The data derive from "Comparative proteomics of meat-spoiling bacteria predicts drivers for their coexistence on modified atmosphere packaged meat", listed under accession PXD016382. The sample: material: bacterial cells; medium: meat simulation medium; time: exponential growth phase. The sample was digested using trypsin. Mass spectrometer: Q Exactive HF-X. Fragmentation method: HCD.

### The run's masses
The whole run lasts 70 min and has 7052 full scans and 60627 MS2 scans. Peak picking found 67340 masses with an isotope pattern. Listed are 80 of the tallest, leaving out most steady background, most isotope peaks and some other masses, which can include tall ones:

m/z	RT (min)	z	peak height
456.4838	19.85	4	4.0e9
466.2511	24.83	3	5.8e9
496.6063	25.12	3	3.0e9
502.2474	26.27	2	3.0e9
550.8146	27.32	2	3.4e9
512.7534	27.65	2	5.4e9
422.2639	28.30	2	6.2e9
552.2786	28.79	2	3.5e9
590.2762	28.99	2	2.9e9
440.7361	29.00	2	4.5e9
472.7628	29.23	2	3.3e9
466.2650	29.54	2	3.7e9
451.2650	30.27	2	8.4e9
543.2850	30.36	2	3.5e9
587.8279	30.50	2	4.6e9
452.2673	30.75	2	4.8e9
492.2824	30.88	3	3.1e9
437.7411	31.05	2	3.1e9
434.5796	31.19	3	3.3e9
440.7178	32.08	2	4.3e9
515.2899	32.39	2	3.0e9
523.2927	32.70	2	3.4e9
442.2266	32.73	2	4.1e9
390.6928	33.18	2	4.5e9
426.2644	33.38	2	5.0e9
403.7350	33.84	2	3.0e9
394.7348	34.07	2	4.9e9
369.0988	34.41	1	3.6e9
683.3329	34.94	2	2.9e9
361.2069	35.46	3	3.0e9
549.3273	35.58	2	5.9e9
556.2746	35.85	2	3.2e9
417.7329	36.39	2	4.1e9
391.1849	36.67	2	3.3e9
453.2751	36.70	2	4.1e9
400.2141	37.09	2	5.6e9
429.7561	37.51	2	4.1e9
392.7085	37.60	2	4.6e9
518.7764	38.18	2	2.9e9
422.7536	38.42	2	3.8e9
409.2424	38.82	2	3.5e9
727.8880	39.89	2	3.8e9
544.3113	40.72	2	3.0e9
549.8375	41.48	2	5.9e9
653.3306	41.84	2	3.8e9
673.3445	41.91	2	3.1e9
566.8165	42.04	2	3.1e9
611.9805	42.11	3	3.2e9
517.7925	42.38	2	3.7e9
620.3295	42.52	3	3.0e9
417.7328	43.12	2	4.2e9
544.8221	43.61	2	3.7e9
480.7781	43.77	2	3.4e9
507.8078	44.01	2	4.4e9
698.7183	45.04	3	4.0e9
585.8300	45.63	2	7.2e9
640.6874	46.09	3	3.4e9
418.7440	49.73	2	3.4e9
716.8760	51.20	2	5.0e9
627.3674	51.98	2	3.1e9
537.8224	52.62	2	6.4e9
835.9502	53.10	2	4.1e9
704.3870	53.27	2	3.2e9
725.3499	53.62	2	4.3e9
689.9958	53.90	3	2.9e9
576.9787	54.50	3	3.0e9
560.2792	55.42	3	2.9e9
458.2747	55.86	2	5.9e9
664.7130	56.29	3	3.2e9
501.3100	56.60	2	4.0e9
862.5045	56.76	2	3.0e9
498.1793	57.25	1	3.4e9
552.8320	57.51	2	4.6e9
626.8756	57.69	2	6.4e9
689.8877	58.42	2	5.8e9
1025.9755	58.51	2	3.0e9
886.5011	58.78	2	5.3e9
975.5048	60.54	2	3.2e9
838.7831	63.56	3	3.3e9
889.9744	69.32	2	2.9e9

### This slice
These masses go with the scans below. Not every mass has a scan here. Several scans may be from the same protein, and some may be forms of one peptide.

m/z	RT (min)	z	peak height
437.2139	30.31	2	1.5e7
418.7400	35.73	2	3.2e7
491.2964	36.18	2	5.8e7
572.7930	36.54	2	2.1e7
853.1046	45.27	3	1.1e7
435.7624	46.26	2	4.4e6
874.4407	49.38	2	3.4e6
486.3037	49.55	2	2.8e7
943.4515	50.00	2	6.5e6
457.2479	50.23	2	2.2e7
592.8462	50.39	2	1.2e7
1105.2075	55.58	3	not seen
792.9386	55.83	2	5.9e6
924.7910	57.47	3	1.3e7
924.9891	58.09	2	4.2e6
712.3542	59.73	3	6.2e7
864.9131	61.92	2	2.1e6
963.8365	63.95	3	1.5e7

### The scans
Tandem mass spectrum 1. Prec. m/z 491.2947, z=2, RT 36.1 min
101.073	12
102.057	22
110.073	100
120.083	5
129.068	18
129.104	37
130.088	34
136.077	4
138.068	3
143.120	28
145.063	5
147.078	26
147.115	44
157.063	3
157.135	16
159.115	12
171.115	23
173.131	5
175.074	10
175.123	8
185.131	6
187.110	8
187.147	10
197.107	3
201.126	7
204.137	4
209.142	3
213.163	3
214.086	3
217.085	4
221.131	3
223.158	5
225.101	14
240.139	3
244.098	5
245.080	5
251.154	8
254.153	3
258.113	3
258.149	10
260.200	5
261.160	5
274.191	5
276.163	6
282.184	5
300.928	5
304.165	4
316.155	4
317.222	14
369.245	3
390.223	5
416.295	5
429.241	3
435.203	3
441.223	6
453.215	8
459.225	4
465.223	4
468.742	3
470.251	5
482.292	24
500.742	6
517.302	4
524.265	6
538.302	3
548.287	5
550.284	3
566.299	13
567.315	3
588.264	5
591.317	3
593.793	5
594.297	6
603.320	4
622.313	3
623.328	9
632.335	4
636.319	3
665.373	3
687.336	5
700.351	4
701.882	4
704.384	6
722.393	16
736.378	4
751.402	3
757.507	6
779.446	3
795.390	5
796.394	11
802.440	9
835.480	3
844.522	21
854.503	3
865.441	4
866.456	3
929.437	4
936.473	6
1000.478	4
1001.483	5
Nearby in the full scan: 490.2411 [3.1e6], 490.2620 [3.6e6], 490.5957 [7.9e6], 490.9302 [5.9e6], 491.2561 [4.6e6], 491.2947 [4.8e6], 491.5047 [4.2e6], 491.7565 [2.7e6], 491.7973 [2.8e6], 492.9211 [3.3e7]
Matched peaks: 110.073 immonium H; 147.115 y1; 129.104 y1-H2O; 130.088 y1-NH3; 482.292 prec-H2O^2; 102.057 immonium E; 844.522 y8; 722.393 b7; 225.101 b2; 317.222 y3; 566.299 b5; 453.215 b4; 704.384 b7-H2O; 548.287 b5-H2O; 416.295 y4; 260.200 y2; 316.155 internal SEV; 429.241 internal SEVL; 665.373 b6; 197.107 a2; 538.302 a5; 835.480 b8; 435.203 b4-H2O
Candidates, best first:
1. HSEVLVGIK: 99%
Probable second peptide in the scan: VALSVANQVM[Oxidation]HER (3+, m/z 490.59): 171.115 b2; 175.123 y1; 304.165 y2; 441.223 y3; 588.264 y4; 687.336 y5; 929.437 y7; 1000.478 y8

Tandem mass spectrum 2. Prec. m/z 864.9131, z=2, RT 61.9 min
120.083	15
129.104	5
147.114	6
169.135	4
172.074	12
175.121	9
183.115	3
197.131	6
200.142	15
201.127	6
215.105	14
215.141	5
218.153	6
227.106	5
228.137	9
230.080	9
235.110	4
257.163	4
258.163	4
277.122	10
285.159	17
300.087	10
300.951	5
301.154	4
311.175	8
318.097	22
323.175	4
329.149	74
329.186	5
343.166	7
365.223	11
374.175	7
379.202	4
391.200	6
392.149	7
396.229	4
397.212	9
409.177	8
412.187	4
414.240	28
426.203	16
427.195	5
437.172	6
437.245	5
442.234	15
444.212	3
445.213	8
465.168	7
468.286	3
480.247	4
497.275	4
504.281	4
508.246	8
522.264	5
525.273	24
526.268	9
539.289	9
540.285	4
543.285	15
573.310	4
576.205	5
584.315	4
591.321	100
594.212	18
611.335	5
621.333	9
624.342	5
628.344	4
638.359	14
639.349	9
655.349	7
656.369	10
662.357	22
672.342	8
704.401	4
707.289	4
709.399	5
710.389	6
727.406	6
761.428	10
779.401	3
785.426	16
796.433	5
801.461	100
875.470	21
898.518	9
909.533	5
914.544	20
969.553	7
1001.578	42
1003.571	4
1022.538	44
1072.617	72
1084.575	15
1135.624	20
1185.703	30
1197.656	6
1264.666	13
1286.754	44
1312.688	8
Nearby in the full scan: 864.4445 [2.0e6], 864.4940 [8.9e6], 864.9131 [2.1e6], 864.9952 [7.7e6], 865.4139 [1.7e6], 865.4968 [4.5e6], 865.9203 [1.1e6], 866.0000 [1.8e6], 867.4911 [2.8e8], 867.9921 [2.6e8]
Matched peaks: 591.321 y5; 1022.538 y9; 662.357 y6; 318.097 b3; 875.470 y8; 1135.624 y10; 594.212 b5; 285.159 internal NVA; 120.083 immonium F; 1264.666 y11; 300.087 b3-H2O; 761.428 y7; 175.121 y1; 374.175 y3-NH3; 465.168 b4; 392.149 internal DFE; 437.172 a4; 391.200 y3; 576.205 b5-H2O; 504.281 y4; 573.310 y5-H2O; 707.289 b6
Candidates, best first:
1. DSDFEIFNVASLTDR: 90%

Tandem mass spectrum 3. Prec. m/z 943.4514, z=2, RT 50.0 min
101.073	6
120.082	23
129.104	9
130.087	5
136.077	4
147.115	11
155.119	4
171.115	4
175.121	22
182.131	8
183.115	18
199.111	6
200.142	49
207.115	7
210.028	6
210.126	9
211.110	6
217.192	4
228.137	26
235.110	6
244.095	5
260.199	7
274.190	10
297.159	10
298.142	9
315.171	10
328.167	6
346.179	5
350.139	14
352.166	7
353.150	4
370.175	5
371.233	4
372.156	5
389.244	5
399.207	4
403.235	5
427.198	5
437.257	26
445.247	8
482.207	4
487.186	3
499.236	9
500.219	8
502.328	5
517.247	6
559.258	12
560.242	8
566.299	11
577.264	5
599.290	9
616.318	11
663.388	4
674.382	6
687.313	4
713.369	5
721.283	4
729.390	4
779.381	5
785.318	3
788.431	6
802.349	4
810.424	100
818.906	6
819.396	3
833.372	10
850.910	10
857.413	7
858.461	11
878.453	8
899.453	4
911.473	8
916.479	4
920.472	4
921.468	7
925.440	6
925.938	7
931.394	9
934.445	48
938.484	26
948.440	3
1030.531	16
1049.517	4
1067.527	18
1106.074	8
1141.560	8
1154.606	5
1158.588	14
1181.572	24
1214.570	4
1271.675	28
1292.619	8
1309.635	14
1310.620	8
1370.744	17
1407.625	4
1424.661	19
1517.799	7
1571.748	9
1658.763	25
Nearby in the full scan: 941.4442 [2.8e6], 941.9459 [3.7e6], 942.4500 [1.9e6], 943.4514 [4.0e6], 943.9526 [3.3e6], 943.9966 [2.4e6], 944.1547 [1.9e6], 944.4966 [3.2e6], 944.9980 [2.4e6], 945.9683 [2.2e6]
Matched peaks: 810.424 y6; 200.142 a2; 934.445 prec-H2O^2; 228.137 b2; 437.257 y3; 938.484 y7; 1658.763 y13; 1181.572 y9; 120.082 immonium F; 175.121 y1; 1424.661 y11; 1067.527 y8; 1309.635 y10; 350.139 internal SFD; 559.258 b5-H2O; 566.299 y4; 315.171 b3; 297.159 b3-H2O; 274.190 y2; 931.394 b8-NH3; 210.126 b2-H2O; 298.142 b3-NH3; 500.219 internal QNEQ; 560.242 b5-NH3; 207.115 internal SF-CO; 211.110 b2-NH3; 101.073 a1; 235.110 internal SF; 713.369 y5; 244.095 internal DQ; 372.156 internal QNE; 577.264 b5; 802.349 b7-NH3; 920.472 y7-H2O; 687.313 b6-H2O; 136.077 immonium Y; 1049.517 y8-H2O; 1407.625 y11-NH3; 487.186 internal DQNE
Candidates, best first:
1. QVSFDQNEQPFEYVR: 99%

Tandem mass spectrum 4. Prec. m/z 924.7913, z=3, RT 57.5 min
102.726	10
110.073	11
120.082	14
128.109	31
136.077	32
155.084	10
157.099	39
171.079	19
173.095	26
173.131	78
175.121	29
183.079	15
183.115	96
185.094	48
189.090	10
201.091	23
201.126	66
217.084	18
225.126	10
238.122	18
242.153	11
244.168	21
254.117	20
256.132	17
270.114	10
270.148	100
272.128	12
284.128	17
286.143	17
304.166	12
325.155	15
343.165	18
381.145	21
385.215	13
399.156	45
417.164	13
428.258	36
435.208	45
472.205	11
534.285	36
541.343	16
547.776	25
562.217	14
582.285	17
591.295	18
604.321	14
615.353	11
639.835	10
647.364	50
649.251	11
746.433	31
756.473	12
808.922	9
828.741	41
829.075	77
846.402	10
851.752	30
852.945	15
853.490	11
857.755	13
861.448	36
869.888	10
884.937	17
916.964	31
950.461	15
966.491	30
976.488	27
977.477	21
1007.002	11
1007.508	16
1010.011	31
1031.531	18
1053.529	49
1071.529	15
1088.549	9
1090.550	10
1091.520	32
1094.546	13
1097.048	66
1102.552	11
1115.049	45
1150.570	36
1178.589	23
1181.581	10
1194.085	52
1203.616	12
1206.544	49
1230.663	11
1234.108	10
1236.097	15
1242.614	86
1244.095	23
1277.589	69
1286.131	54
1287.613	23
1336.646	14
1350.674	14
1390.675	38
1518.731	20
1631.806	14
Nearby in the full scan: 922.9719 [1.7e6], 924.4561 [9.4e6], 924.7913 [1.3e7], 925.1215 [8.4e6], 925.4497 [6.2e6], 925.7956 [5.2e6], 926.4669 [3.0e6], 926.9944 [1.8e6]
Matched peaks: 270.148 b3-H2O; 183.115 b2-H2O; 1242.614 y22^2; 173.131 a2; 829.075 y22^3+i; 1277.589 y11; 201.126 b2; 1286.131 y23^2; 1194.085 y21^2; 647.364 y5; 1206.544 y10; 185.094 internal SP; 435.208 y3; 1115.049 y19^2; 828.741 y22^3; 157.099 internal SP-CO; 1390.675 y12; 534.285 y4; 861.448 y7; 1150.570 y20^2; 1091.520 y9; 746.433 y6; 175.121 y1; 976.488 y8; 1518.731 y13; 254.117 internal SPS-H2O; 171.079 internal TS-H2O; 343.165 internal SPSA; 217.084 internal SE; 238.122 internal PSA-H2O; 884.937 y15^2; 256.132 internal PSA; 286.143 internal TSP; 1007.508 y17^2+i; 950.461 y16^2; 1071.529 y18^2; 1631.806 y14; 1336.646 y24^2; 857.755 y23^3; 385.215 b4; 272.128 internal SPS; 304.166 y2; 242.153 internal LQ; 110.073 immonium H; 1007.002 y17^2; 1234.108 y22-NH3^2; 189.090 internal TS
Candidates, best first:
1. VTSPSASEIMHLQLADDDDVLVMER with an M+1 precursor: 99%

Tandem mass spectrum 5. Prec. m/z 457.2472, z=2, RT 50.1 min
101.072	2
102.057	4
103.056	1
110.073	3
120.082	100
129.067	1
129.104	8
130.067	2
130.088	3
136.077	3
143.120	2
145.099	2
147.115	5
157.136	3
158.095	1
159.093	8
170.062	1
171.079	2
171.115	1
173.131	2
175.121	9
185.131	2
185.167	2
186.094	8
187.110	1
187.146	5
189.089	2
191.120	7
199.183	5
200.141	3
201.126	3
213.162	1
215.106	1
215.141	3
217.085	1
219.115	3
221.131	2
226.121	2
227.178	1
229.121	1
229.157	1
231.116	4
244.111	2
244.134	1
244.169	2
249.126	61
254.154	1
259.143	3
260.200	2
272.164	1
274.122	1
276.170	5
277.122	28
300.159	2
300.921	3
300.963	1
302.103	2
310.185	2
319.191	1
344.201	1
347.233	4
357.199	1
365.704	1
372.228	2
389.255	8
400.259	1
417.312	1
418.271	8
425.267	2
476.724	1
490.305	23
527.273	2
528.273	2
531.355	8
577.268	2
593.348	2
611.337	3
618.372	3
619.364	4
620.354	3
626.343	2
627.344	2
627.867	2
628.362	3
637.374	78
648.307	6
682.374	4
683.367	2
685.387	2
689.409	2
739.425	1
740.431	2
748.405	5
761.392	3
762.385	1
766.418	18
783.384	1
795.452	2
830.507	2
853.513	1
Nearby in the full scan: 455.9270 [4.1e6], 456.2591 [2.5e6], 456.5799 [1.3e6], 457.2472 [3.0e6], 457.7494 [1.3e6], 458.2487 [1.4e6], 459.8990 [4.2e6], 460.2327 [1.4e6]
Matched peaks: 120.082 immonium F; 637.374 y5; 249.126 a2; 277.122 b2; 490.305 y4; 766.418 y6; 175.121 y1; 389.255 y3; 748.405 y6-H2O; 187.146 internal TL-CO; 276.170 y2; 619.364 y5-H2O; 102.057 immonium E; 259.143 y2-NH3; 215.141 internal TL; 310.185 y5-H2O^2; 372.228 y3-NH3; 158.095 y1-NH3; 319.191 y5^2
Candidates, best first:
1. FEFTLTR: 99%
Probable second peptide in the scan: VDADLIIVGAHSR (3+, m/z 455.93): 215.106 b2; 527.273 y5; 626.343 y6; 627.344 b6; 739.425 y7; 740.431 b7

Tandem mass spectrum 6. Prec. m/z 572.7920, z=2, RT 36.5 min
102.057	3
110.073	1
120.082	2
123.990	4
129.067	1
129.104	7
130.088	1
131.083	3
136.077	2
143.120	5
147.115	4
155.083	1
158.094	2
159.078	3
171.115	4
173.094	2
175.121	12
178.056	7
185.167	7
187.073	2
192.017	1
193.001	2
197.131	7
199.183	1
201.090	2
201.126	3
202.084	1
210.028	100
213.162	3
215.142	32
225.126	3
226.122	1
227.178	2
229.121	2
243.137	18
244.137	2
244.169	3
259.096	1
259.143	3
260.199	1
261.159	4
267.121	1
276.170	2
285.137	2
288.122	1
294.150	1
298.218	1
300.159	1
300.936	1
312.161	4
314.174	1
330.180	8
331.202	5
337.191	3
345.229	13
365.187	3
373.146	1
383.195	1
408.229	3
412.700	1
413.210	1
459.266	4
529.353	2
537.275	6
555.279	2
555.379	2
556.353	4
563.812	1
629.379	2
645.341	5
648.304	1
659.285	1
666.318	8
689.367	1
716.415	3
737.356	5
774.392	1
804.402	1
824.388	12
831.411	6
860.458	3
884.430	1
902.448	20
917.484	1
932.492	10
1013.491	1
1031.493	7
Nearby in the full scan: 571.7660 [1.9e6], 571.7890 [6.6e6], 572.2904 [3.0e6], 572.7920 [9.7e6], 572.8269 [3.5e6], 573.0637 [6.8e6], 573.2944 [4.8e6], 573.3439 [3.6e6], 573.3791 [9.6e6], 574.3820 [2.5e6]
Matched peaks: 215.142 a2; 902.448 y8; 243.137 b2; 129.104 y1-H2O; 1031.493 y9; 831.411 y7; 331.202 y3; 645.341 y5; 147.115 y1; 459.266 y4; 244.169 y2; 225.126 b2-H2O; 102.057 immonium E; 314.174 b3; 884.430 y8-H2O; 130.088 y1-NH3; 774.392 y6; 1013.491 y9-H2O
Candidates, best first:
1. IEAGEWQSPK: 99%

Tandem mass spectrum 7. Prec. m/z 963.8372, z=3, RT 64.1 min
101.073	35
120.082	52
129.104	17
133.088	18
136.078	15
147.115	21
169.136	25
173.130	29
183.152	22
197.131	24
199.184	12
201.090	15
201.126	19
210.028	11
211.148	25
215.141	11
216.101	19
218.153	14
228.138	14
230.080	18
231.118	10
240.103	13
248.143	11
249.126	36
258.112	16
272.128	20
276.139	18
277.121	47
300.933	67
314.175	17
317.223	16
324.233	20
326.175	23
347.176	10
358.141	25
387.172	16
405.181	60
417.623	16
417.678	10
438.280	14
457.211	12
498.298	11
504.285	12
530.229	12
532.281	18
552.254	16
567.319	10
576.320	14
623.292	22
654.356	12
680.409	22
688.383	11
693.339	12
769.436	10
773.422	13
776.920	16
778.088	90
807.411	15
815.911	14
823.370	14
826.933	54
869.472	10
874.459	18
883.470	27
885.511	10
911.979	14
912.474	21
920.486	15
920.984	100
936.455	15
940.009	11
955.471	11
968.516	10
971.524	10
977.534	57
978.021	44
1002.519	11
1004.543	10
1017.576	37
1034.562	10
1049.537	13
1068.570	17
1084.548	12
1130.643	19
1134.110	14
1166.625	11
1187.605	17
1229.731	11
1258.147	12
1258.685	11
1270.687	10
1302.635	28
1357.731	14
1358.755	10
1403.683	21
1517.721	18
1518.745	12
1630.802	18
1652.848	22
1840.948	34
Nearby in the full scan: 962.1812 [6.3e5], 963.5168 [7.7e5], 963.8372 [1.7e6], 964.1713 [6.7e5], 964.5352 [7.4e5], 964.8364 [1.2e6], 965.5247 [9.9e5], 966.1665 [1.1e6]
Matched peaks: 920.984 y16^2; 405.181 b3; 977.534 y17^2; 120.082 immonium F; 277.121 b2; 249.126 a2; 101.073 immonium Q; 1840.948 y16; 1302.635 y11; 623.292 b5; 1403.683 y12; 912.474 y16-NH3^2; 147.115 y1; 324.233 internal ILP; 272.128 internal AEA; 201.126 y2-NH3; 874.459 y7; 1630.802 y14; 1517.721 y13; 314.175 internal EAI; 1187.605 y10; 129.104 y1-H2O; 317.223 y3; 552.254 b4; 387.172 b3-H2O; 136.078 immonium Y; 936.455 b8; 807.411 y14-NH3^2; 911.979 y16-H2O^2; 815.911 y14^2; 218.153 y2; 823.370 b7; 1134.110 y20^2; 1049.537 b9; 654.356 internal PILNTN[Deamidated]; 693.339 y12-H2O^2; 688.383 y6; 1002.519 y8; 968.516 y17-H2O^2; 347.176 internal QFA
Candidates, best first:
1. FEQFAEAILPILNTN[Deamidated]GQQWYAHVAK: 99%

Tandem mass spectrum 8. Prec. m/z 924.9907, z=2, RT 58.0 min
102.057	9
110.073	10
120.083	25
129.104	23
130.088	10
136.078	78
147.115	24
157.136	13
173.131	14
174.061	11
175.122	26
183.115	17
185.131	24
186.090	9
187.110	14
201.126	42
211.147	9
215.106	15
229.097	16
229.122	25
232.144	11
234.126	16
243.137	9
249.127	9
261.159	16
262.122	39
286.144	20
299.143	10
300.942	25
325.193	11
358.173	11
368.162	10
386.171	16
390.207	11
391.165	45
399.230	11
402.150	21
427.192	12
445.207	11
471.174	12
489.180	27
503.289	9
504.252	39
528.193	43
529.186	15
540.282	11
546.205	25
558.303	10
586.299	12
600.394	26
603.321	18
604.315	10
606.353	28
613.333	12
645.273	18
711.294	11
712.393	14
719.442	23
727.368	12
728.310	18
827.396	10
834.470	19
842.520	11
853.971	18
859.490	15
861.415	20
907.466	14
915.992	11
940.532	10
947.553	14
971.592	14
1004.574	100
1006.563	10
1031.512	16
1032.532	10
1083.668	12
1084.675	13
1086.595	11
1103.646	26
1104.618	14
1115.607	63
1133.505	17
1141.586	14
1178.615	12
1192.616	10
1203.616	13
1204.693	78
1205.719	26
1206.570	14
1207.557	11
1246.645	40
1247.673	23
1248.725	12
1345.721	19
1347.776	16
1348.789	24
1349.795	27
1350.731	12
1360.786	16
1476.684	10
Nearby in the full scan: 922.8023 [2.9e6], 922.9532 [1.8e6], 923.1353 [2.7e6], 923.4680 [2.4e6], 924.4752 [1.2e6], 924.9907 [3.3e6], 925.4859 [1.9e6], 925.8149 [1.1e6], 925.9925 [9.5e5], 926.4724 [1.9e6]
Matched peaks: 1004.574 y10; 1204.693 y12; 528.193 b5-H2O; 606.353 y6; 489.180 b4; 1103.646 y11; 546.205 b5; 147.115 y1; 129.104 y1-H2O; 719.442 y7; 402.150 b3; 286.144 internal GLD; 834.470 y8; 728.310 b7-H2O; 645.273 b6; 1360.786 y14; 947.553 y9; 471.174 b4-H2O; 399.230 internal GLDI; 174.061 b1; 130.088 y1-NH3
Candidates, best first:
1. [Acetyl]-MNNSGVTVGLDIGTTSIK: 90%

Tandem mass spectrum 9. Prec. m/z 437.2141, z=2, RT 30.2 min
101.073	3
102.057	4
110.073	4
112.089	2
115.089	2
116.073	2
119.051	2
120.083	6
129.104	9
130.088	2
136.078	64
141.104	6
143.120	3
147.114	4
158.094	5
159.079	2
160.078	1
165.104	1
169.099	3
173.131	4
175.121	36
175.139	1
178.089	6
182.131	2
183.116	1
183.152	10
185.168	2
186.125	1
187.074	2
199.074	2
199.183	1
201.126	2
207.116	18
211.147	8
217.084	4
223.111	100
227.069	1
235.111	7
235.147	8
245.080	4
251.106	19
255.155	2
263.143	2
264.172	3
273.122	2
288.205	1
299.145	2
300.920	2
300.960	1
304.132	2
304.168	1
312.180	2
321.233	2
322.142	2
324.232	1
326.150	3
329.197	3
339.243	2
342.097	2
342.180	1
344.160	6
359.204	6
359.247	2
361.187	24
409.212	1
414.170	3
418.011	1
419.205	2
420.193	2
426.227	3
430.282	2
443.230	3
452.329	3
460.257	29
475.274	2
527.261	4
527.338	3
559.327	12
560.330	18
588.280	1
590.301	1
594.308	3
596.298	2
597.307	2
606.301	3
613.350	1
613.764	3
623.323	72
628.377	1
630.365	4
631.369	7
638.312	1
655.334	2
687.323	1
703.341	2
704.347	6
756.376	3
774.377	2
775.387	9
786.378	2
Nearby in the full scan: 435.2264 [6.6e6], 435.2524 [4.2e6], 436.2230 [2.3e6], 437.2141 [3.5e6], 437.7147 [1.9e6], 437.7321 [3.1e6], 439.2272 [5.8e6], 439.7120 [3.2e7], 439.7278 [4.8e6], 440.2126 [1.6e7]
Matched peaks: 223.111 a2; 623.323 y5; 136.078 immonium Y; 175.121 y1; 460.257 y4; 361.187 y3; 251.106 b2; 235.147 internal YV-CO; 344.160 y3-NH3; 158.094 y1-NH3; 102.057 immonium E; 606.301 y5-NH3; 443.230 y4-NH3; 414.170 b3; 112.089 immonium R-NH3; 263.143 internal YV; 187.074 internal GE; 159.079 internal GE-CO; 304.168 y2
Candidates, best first:
1. SYYVGER: 99%

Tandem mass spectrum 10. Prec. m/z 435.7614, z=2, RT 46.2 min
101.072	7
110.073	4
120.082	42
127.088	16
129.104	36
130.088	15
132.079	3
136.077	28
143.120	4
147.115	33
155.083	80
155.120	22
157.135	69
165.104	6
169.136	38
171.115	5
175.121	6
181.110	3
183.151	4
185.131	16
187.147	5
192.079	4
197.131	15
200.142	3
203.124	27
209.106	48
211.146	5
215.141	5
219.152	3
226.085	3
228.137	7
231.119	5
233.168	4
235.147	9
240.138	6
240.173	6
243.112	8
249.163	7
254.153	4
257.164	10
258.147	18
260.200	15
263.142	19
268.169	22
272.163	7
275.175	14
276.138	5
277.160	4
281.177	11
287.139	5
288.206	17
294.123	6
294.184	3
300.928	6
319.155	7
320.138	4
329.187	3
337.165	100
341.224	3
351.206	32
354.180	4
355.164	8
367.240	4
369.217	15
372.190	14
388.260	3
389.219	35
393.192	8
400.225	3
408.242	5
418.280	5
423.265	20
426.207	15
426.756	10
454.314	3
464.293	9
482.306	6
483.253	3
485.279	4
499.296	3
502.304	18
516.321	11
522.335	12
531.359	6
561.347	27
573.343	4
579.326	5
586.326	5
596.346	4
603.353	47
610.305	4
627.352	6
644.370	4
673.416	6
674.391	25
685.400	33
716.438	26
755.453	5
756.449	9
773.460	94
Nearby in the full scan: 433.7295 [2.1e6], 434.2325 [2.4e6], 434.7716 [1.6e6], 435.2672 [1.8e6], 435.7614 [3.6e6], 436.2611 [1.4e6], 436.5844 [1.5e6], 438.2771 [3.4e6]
Matched peaks: -
Candidates, best first: none found

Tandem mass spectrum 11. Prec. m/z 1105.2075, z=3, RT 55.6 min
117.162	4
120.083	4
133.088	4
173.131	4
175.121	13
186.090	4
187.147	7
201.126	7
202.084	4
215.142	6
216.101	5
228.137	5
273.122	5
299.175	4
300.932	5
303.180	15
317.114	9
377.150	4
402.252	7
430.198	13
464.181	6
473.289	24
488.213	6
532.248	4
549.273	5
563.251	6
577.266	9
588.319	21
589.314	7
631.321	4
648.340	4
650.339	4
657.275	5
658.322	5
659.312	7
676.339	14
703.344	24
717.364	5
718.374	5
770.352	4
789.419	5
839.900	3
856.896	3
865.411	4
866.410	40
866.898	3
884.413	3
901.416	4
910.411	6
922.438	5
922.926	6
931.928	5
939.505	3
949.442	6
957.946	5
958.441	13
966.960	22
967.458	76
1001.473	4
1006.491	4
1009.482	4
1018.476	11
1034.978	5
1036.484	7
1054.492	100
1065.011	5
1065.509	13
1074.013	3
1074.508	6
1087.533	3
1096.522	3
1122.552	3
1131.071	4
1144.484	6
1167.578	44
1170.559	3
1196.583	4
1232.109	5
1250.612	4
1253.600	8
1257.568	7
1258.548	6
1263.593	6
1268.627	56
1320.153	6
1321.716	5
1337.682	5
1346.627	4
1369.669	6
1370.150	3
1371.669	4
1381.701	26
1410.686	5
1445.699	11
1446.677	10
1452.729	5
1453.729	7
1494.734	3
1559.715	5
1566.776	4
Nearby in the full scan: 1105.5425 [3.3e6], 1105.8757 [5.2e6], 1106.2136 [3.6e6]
Matched peaks: 1054.492 y9; 967.458 y8; 1268.627 y11; 1167.578 y10; 866.410 y7; 1381.701 y12; 473.289 y4; 703.344 y6; 966.960 b18^2; 588.319 y5; 303.180 y2; 676.339 b6; 430.198 b4; 175.121 y1; 958.441 b18-NH3^2; 1065.509 b20-NH3^2; 1445.699 b13; 577.266 b5; 317.114 internal SND; 1036.484 y9-H2O; 402.252 y3; 201.126 b2; 1453.729 y13+i; 659.312 b6-NH3; 187.147 internal LT-CO; 922.926 b17-NH3^2; 1074.508 b20^2+i; 949.442 y8-H2O; 464.181 internal SNDF; 215.142 internal LT; 658.322 b6-H2O; 549.273 a5; 789.419 b7; 1559.715 b14; 216.101 internal NT; 273.122 internal SNA; 1065.011 b20-H2O^2; 228.137 internal VQ; 718.374 y13-NH3^2; 922.438 b17-H2O^2; 1452.729 y13; 957.946 b18-H2O^2; 1250.612 y11-H2O; 173.131 a2; 1566.776 y14; 648.340 a6; 202.084 internal SN; 1346.627 b12; 186.090 internal NA; 377.150 internal NDF; 120.083 immonium F; 299.175 internal NAL; 865.411 b16-H2O^2; 1074.013 b20^2
Candidates, best first:
1. LSNDFVLSSDHMVNTSNALTLSTYDDAVQR: 99%

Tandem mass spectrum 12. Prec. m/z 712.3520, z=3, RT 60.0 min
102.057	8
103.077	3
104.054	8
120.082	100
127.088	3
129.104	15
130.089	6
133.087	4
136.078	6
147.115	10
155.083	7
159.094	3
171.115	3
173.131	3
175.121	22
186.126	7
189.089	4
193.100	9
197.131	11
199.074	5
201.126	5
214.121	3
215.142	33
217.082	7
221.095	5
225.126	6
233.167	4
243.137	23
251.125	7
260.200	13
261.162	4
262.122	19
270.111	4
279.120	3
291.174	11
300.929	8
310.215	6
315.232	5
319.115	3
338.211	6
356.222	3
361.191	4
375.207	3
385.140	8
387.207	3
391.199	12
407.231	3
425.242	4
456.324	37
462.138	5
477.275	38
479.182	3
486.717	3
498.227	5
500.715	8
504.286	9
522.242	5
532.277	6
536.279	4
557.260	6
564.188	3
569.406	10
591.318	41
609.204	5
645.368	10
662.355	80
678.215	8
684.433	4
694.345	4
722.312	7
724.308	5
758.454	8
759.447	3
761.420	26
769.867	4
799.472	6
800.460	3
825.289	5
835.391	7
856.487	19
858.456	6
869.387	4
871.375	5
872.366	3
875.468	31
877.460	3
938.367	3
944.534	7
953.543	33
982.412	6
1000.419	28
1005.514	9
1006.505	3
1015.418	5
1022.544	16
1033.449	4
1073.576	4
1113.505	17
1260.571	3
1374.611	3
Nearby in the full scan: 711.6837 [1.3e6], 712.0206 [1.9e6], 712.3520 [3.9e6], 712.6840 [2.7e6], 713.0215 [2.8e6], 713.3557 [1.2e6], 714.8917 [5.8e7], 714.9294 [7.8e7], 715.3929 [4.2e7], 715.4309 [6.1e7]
Compared with scan 2, the neutral mass is about 406.22 Da heavier. Shared peaks include that scan's y1, y3, y4, y5, y6, y7, y8 and y9. Moved by the same mass: scan 2's b3 to 724.308 (b6 here), b4 to 871.375 (b7 here), b5 to 1000.419 (b8 here), b6 to 1113.505 (b9 here).
Matched peaks: 120.082 immonium F; 662.355 y6; 591.318 y5; 215.142 internal LT; 875.468 y8; 1000.419 b8; 761.420 y7; 243.137 internal EI; 175.121 y1; 262.122 internal FN; 1113.505 b9; 1022.544 y9; 391.199 y3; 197.131 internal LT-H2O; 504.286 y4; 1005.514 y9-NH3; 500.715 b8^2; 102.057 immonium E; 104.054 immonium M; 217.082 internal TD; 186.126 internal NV-CO; 251.125 a2; 225.126 internal EI-H2O; 982.412 b8-H2O; 557.260 b9^2; 724.308 b6; 871.375 b7; 199.074 internal TD-H2O; 522.242 b4; 201.126 internal SL; 233.167 internal IF-CO; 361.191 internal FNV; 261.162 internal IF; 189.089 internal TD-CO; 214.121 internal NV; 1260.571 b10; 479.182 internal SDFE; 1374.611 b11; 171.115 internal VA; 173.131 internal SL-CO; 279.120 b2; 375.207 internal IFN
Candidates, best first:
1. MFKDSDFEIFNVASLTDR: 99%

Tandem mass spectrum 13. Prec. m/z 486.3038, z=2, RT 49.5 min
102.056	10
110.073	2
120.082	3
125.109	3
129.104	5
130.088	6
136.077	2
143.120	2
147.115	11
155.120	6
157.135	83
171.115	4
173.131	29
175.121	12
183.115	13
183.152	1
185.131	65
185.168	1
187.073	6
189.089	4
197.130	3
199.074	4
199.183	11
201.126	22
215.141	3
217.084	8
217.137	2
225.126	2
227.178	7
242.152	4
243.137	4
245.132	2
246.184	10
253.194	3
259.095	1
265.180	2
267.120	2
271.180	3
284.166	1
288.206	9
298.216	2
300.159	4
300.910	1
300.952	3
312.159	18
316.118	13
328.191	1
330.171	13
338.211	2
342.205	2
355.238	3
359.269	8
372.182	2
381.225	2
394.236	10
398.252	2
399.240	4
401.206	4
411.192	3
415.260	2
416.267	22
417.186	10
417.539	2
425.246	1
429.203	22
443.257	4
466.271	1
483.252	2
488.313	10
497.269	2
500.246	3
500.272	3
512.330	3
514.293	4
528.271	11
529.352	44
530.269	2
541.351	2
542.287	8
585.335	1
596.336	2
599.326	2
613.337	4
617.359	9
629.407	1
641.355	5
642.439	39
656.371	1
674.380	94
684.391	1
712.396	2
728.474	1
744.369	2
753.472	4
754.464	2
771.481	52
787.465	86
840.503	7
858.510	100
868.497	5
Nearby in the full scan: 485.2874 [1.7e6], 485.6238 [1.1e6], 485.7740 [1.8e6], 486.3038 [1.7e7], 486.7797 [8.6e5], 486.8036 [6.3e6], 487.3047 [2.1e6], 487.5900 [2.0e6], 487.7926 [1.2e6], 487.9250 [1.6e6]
Matched peaks: 858.510 y7; 771.481 y6; 529.352 y4; 642.439 y5; 173.131 a2; 416.267 y3; 201.126 b2; 312.159 b3-H2O; 183.115 b2-H2O; 330.171 b3; 175.121 y1; 102.056 immonium E; 288.206 y2; 840.503 y7-H2O; 399.240 y3-NH3; 753.472 y6-H2O; 443.257 b4; 355.238 internal LLQ; 512.330 y4-NH3; 271.180 y2-NH3; 415.260 a4; 265.180 y4^2; 425.246 b4-H2O
Candidates, best first:
1. LSELLQIR: 99%

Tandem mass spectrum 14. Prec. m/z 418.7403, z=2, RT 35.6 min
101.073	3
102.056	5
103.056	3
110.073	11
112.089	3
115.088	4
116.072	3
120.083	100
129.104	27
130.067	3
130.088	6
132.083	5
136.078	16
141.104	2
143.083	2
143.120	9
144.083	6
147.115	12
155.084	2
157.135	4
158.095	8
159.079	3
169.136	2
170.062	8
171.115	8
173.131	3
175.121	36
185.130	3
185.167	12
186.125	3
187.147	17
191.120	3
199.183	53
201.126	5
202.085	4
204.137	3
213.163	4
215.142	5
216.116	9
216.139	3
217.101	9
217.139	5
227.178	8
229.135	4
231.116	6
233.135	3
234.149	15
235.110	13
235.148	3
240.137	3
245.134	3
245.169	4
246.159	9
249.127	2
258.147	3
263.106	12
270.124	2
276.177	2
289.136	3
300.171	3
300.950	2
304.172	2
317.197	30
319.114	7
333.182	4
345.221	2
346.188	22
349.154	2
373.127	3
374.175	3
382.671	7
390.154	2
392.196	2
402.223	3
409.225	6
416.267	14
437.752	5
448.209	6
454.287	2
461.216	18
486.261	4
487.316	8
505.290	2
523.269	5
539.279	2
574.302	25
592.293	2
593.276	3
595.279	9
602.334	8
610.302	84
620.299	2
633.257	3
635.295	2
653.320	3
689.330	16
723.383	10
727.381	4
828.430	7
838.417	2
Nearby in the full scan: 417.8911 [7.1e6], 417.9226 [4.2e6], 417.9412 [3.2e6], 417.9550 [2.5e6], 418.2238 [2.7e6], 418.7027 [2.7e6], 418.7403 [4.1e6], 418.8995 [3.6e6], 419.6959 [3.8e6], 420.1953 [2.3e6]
Matched peaks: 120.083 immonium F; 610.302 y5; 199.183 a2; 175.121 y1; 723.383 y6; 227.178 b2; 158.095 y1-NH3; 409.225 y3; 523.269 y4; 593.276 y5-NH3; 112.089 immonium R-NH3; 392.196 y3-NH3; 349.154 internal SNF; 592.293 y5-H2O
Candidates, best first:
1. LISNFSR: 95%
Probable second peptide in the scan: FKQTFDAVAAR (3+, m/z 418.56): 246.159 y2; 276.177 b2; 317.197 y3; 416.267 y4; 602.334 y6; 838.417 b7

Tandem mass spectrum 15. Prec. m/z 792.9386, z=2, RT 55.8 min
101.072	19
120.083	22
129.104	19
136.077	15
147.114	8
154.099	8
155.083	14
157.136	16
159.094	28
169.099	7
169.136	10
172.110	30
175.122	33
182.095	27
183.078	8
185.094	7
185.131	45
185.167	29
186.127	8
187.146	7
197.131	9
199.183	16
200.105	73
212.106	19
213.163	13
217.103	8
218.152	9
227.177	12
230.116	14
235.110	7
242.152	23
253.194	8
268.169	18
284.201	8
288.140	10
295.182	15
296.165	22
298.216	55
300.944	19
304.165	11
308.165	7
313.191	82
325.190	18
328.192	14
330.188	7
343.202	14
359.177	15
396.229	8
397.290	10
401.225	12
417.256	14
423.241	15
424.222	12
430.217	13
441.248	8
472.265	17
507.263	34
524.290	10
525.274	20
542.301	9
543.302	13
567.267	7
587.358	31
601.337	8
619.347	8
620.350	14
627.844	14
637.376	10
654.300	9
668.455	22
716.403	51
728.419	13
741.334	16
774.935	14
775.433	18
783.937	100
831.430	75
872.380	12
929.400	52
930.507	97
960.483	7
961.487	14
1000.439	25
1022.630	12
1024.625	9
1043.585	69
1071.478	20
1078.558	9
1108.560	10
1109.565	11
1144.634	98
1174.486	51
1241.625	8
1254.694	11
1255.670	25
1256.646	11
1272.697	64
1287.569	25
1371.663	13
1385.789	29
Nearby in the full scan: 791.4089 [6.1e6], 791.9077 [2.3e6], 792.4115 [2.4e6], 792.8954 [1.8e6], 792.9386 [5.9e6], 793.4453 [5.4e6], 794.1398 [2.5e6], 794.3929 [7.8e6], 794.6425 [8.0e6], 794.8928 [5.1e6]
Matched peaks: 783.937 prec-H2O^2; 1144.634 y10; 930.507 y8; 313.191 b3; 831.430 y7; 200.105 b2; 1043.585 y9; 1272.697 y11; 716.403 y6; 185.131 internal AI; 175.122 y1; 587.358 y5; 172.110 a2; 185.167 internal LV-CO; 1385.789 y12; 182.095 b2-H2O; 1255.670 y11-NH3; 242.152 internal IQ; 296.165 b3-NH3; 525.274 b5-NH3; 101.072 a1; 212.106 internal QT-H2O; 325.190 internal IQT-H2O; 157.136 internal AI-CO; 199.183 internal LL-CO; 295.182 b3-H2O; 423.241 b4-H2O; 343.202 internal IQT; 230.116 internal QT; 627.844 y11-H2O^2; 328.192 internal LVD; 213.163 internal LV; 227.177 internal LL; 424.222 b4-NH3; 304.165 y2; 1254.694 y11-H2O; 524.290 b5-H2O; 637.376 b6-H2O; 542.301 b5; 441.248 b4; 284.201 internal GLL; 183.078 b2-NH3
Candidates, best first:
1. QAIQTLVDEGLLER: 90%

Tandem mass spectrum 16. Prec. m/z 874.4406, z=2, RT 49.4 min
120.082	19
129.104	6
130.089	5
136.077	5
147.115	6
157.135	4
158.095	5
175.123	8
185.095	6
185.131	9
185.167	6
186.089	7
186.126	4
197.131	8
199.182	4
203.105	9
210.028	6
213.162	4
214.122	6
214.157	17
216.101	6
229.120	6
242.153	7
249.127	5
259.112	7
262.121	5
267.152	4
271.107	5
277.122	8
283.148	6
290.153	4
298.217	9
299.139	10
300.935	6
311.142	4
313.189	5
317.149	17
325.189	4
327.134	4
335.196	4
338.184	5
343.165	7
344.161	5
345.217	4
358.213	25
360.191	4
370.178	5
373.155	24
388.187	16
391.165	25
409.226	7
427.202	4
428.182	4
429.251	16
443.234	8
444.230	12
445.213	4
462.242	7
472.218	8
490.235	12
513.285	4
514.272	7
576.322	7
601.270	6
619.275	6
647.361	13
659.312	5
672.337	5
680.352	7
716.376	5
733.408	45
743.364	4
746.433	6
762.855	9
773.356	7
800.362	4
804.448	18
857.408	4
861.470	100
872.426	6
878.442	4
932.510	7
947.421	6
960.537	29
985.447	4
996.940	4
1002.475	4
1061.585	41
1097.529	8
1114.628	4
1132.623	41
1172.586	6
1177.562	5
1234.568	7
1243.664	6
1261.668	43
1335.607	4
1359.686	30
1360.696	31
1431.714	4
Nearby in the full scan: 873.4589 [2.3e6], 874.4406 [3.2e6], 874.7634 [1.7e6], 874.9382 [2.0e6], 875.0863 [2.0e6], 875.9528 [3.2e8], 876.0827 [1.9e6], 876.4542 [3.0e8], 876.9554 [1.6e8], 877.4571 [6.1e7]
Matched peaks: 1360.696 y12+i; 1359.686 y12; 358.213 y3; 120.082 immonium F; 317.149 b3; 429.251 y4; 388.187 b4; 647.361 y6; 299.139 b3-H2O; 203.105 b2; 680.352 y12^2; 932.510 y8; 576.322 y5; 185.095 b2-H2O; 746.433 y7; 129.104 y1-H2O; 147.115 y1; 370.178 b4-H2O; 130.089 y1-NH3; 360.191 a4
Candidates, best first:
1. TTNAPDNTWVAFAPNK with an M+1 precursor: 99%

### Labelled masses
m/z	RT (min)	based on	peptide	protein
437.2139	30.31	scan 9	SYYVGER	GntR family transcriptional regulator (A0AB35G1G8)
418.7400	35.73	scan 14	LISNFSR	GntR family transcriptional regulator (A0AB35G1G8)
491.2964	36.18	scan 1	HSEVLVGIK	UPF0637 protein KII88_09430 (A0AB35G2P5)
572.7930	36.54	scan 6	IEAGEWQSPK	GntR family transcriptional regulator (A0AB35G1G8)
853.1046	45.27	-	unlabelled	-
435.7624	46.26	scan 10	unlabelled	-
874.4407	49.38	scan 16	TTNAPDNTWVAFAPNK with an M+1 precursor	UPF0637 protein KII88_09430 (A0AB35G2P5)
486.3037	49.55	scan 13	LSELLQIR	GntR family transcriptional regulator (A0AB35G1G8)
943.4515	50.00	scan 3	QVSFDQNEQPFEYVR	GntR family transcriptional regulator (A0AB35G1G8)
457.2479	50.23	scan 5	FEFTLTR	GntR family transcriptional regulator (A0AB35G1G8)
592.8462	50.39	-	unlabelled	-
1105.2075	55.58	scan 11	LSNDFVLSSDHMVNTSNALTLSTYDDAVQR	UPF0637 protein KII88_09430 (A0AB35G2P5)
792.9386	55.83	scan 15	QAIQTLVDEGLLER	GntR family transcriptional regulator (A0AB35G1G8)
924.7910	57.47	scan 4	VTSPSASEIMHLQLADDDDVLVMER with an M+1 precursor	GntR family transcriptional regulator (A0AB35G1G8)
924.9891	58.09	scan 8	[Acetyl]-MNNSGVTVGLDIGTTSIK	ftsA
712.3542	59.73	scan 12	MFKDSDFEIFNVASLTDR	UPF0637 protein KII88_09430 (A0AB35G2P5)
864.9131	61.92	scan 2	DSDFEIFNVASLTDR	UPF0637 protein KII88_09430 (A0AB35G2P5)
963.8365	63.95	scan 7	FEQFAEAILPILNTN[Deamidated]GQQWYAHVAK	UPF0637 protein KII88_09430 (A0AB35G2P5)

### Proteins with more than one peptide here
- Scans 1, 2, 7, 11, 12 and 16: 6 peptides of UPF0637 protein KII88_09430 (KII88_09430, A0AB35G2P5). These scans cover residues 1-18, 30-54, 59-74, 124-153 and 159-167 of its 199 residues.
- Scans 3, 4, 5, 6, 9, 13, 14 and 15: 8 peptides of GntR family transcriptional regulator (KII88_09360, A0AB35G1G8). These scans cover residues 20-29, 50-63, 106-130, 150-156, 190-197 and 207-235 of its 235 residues.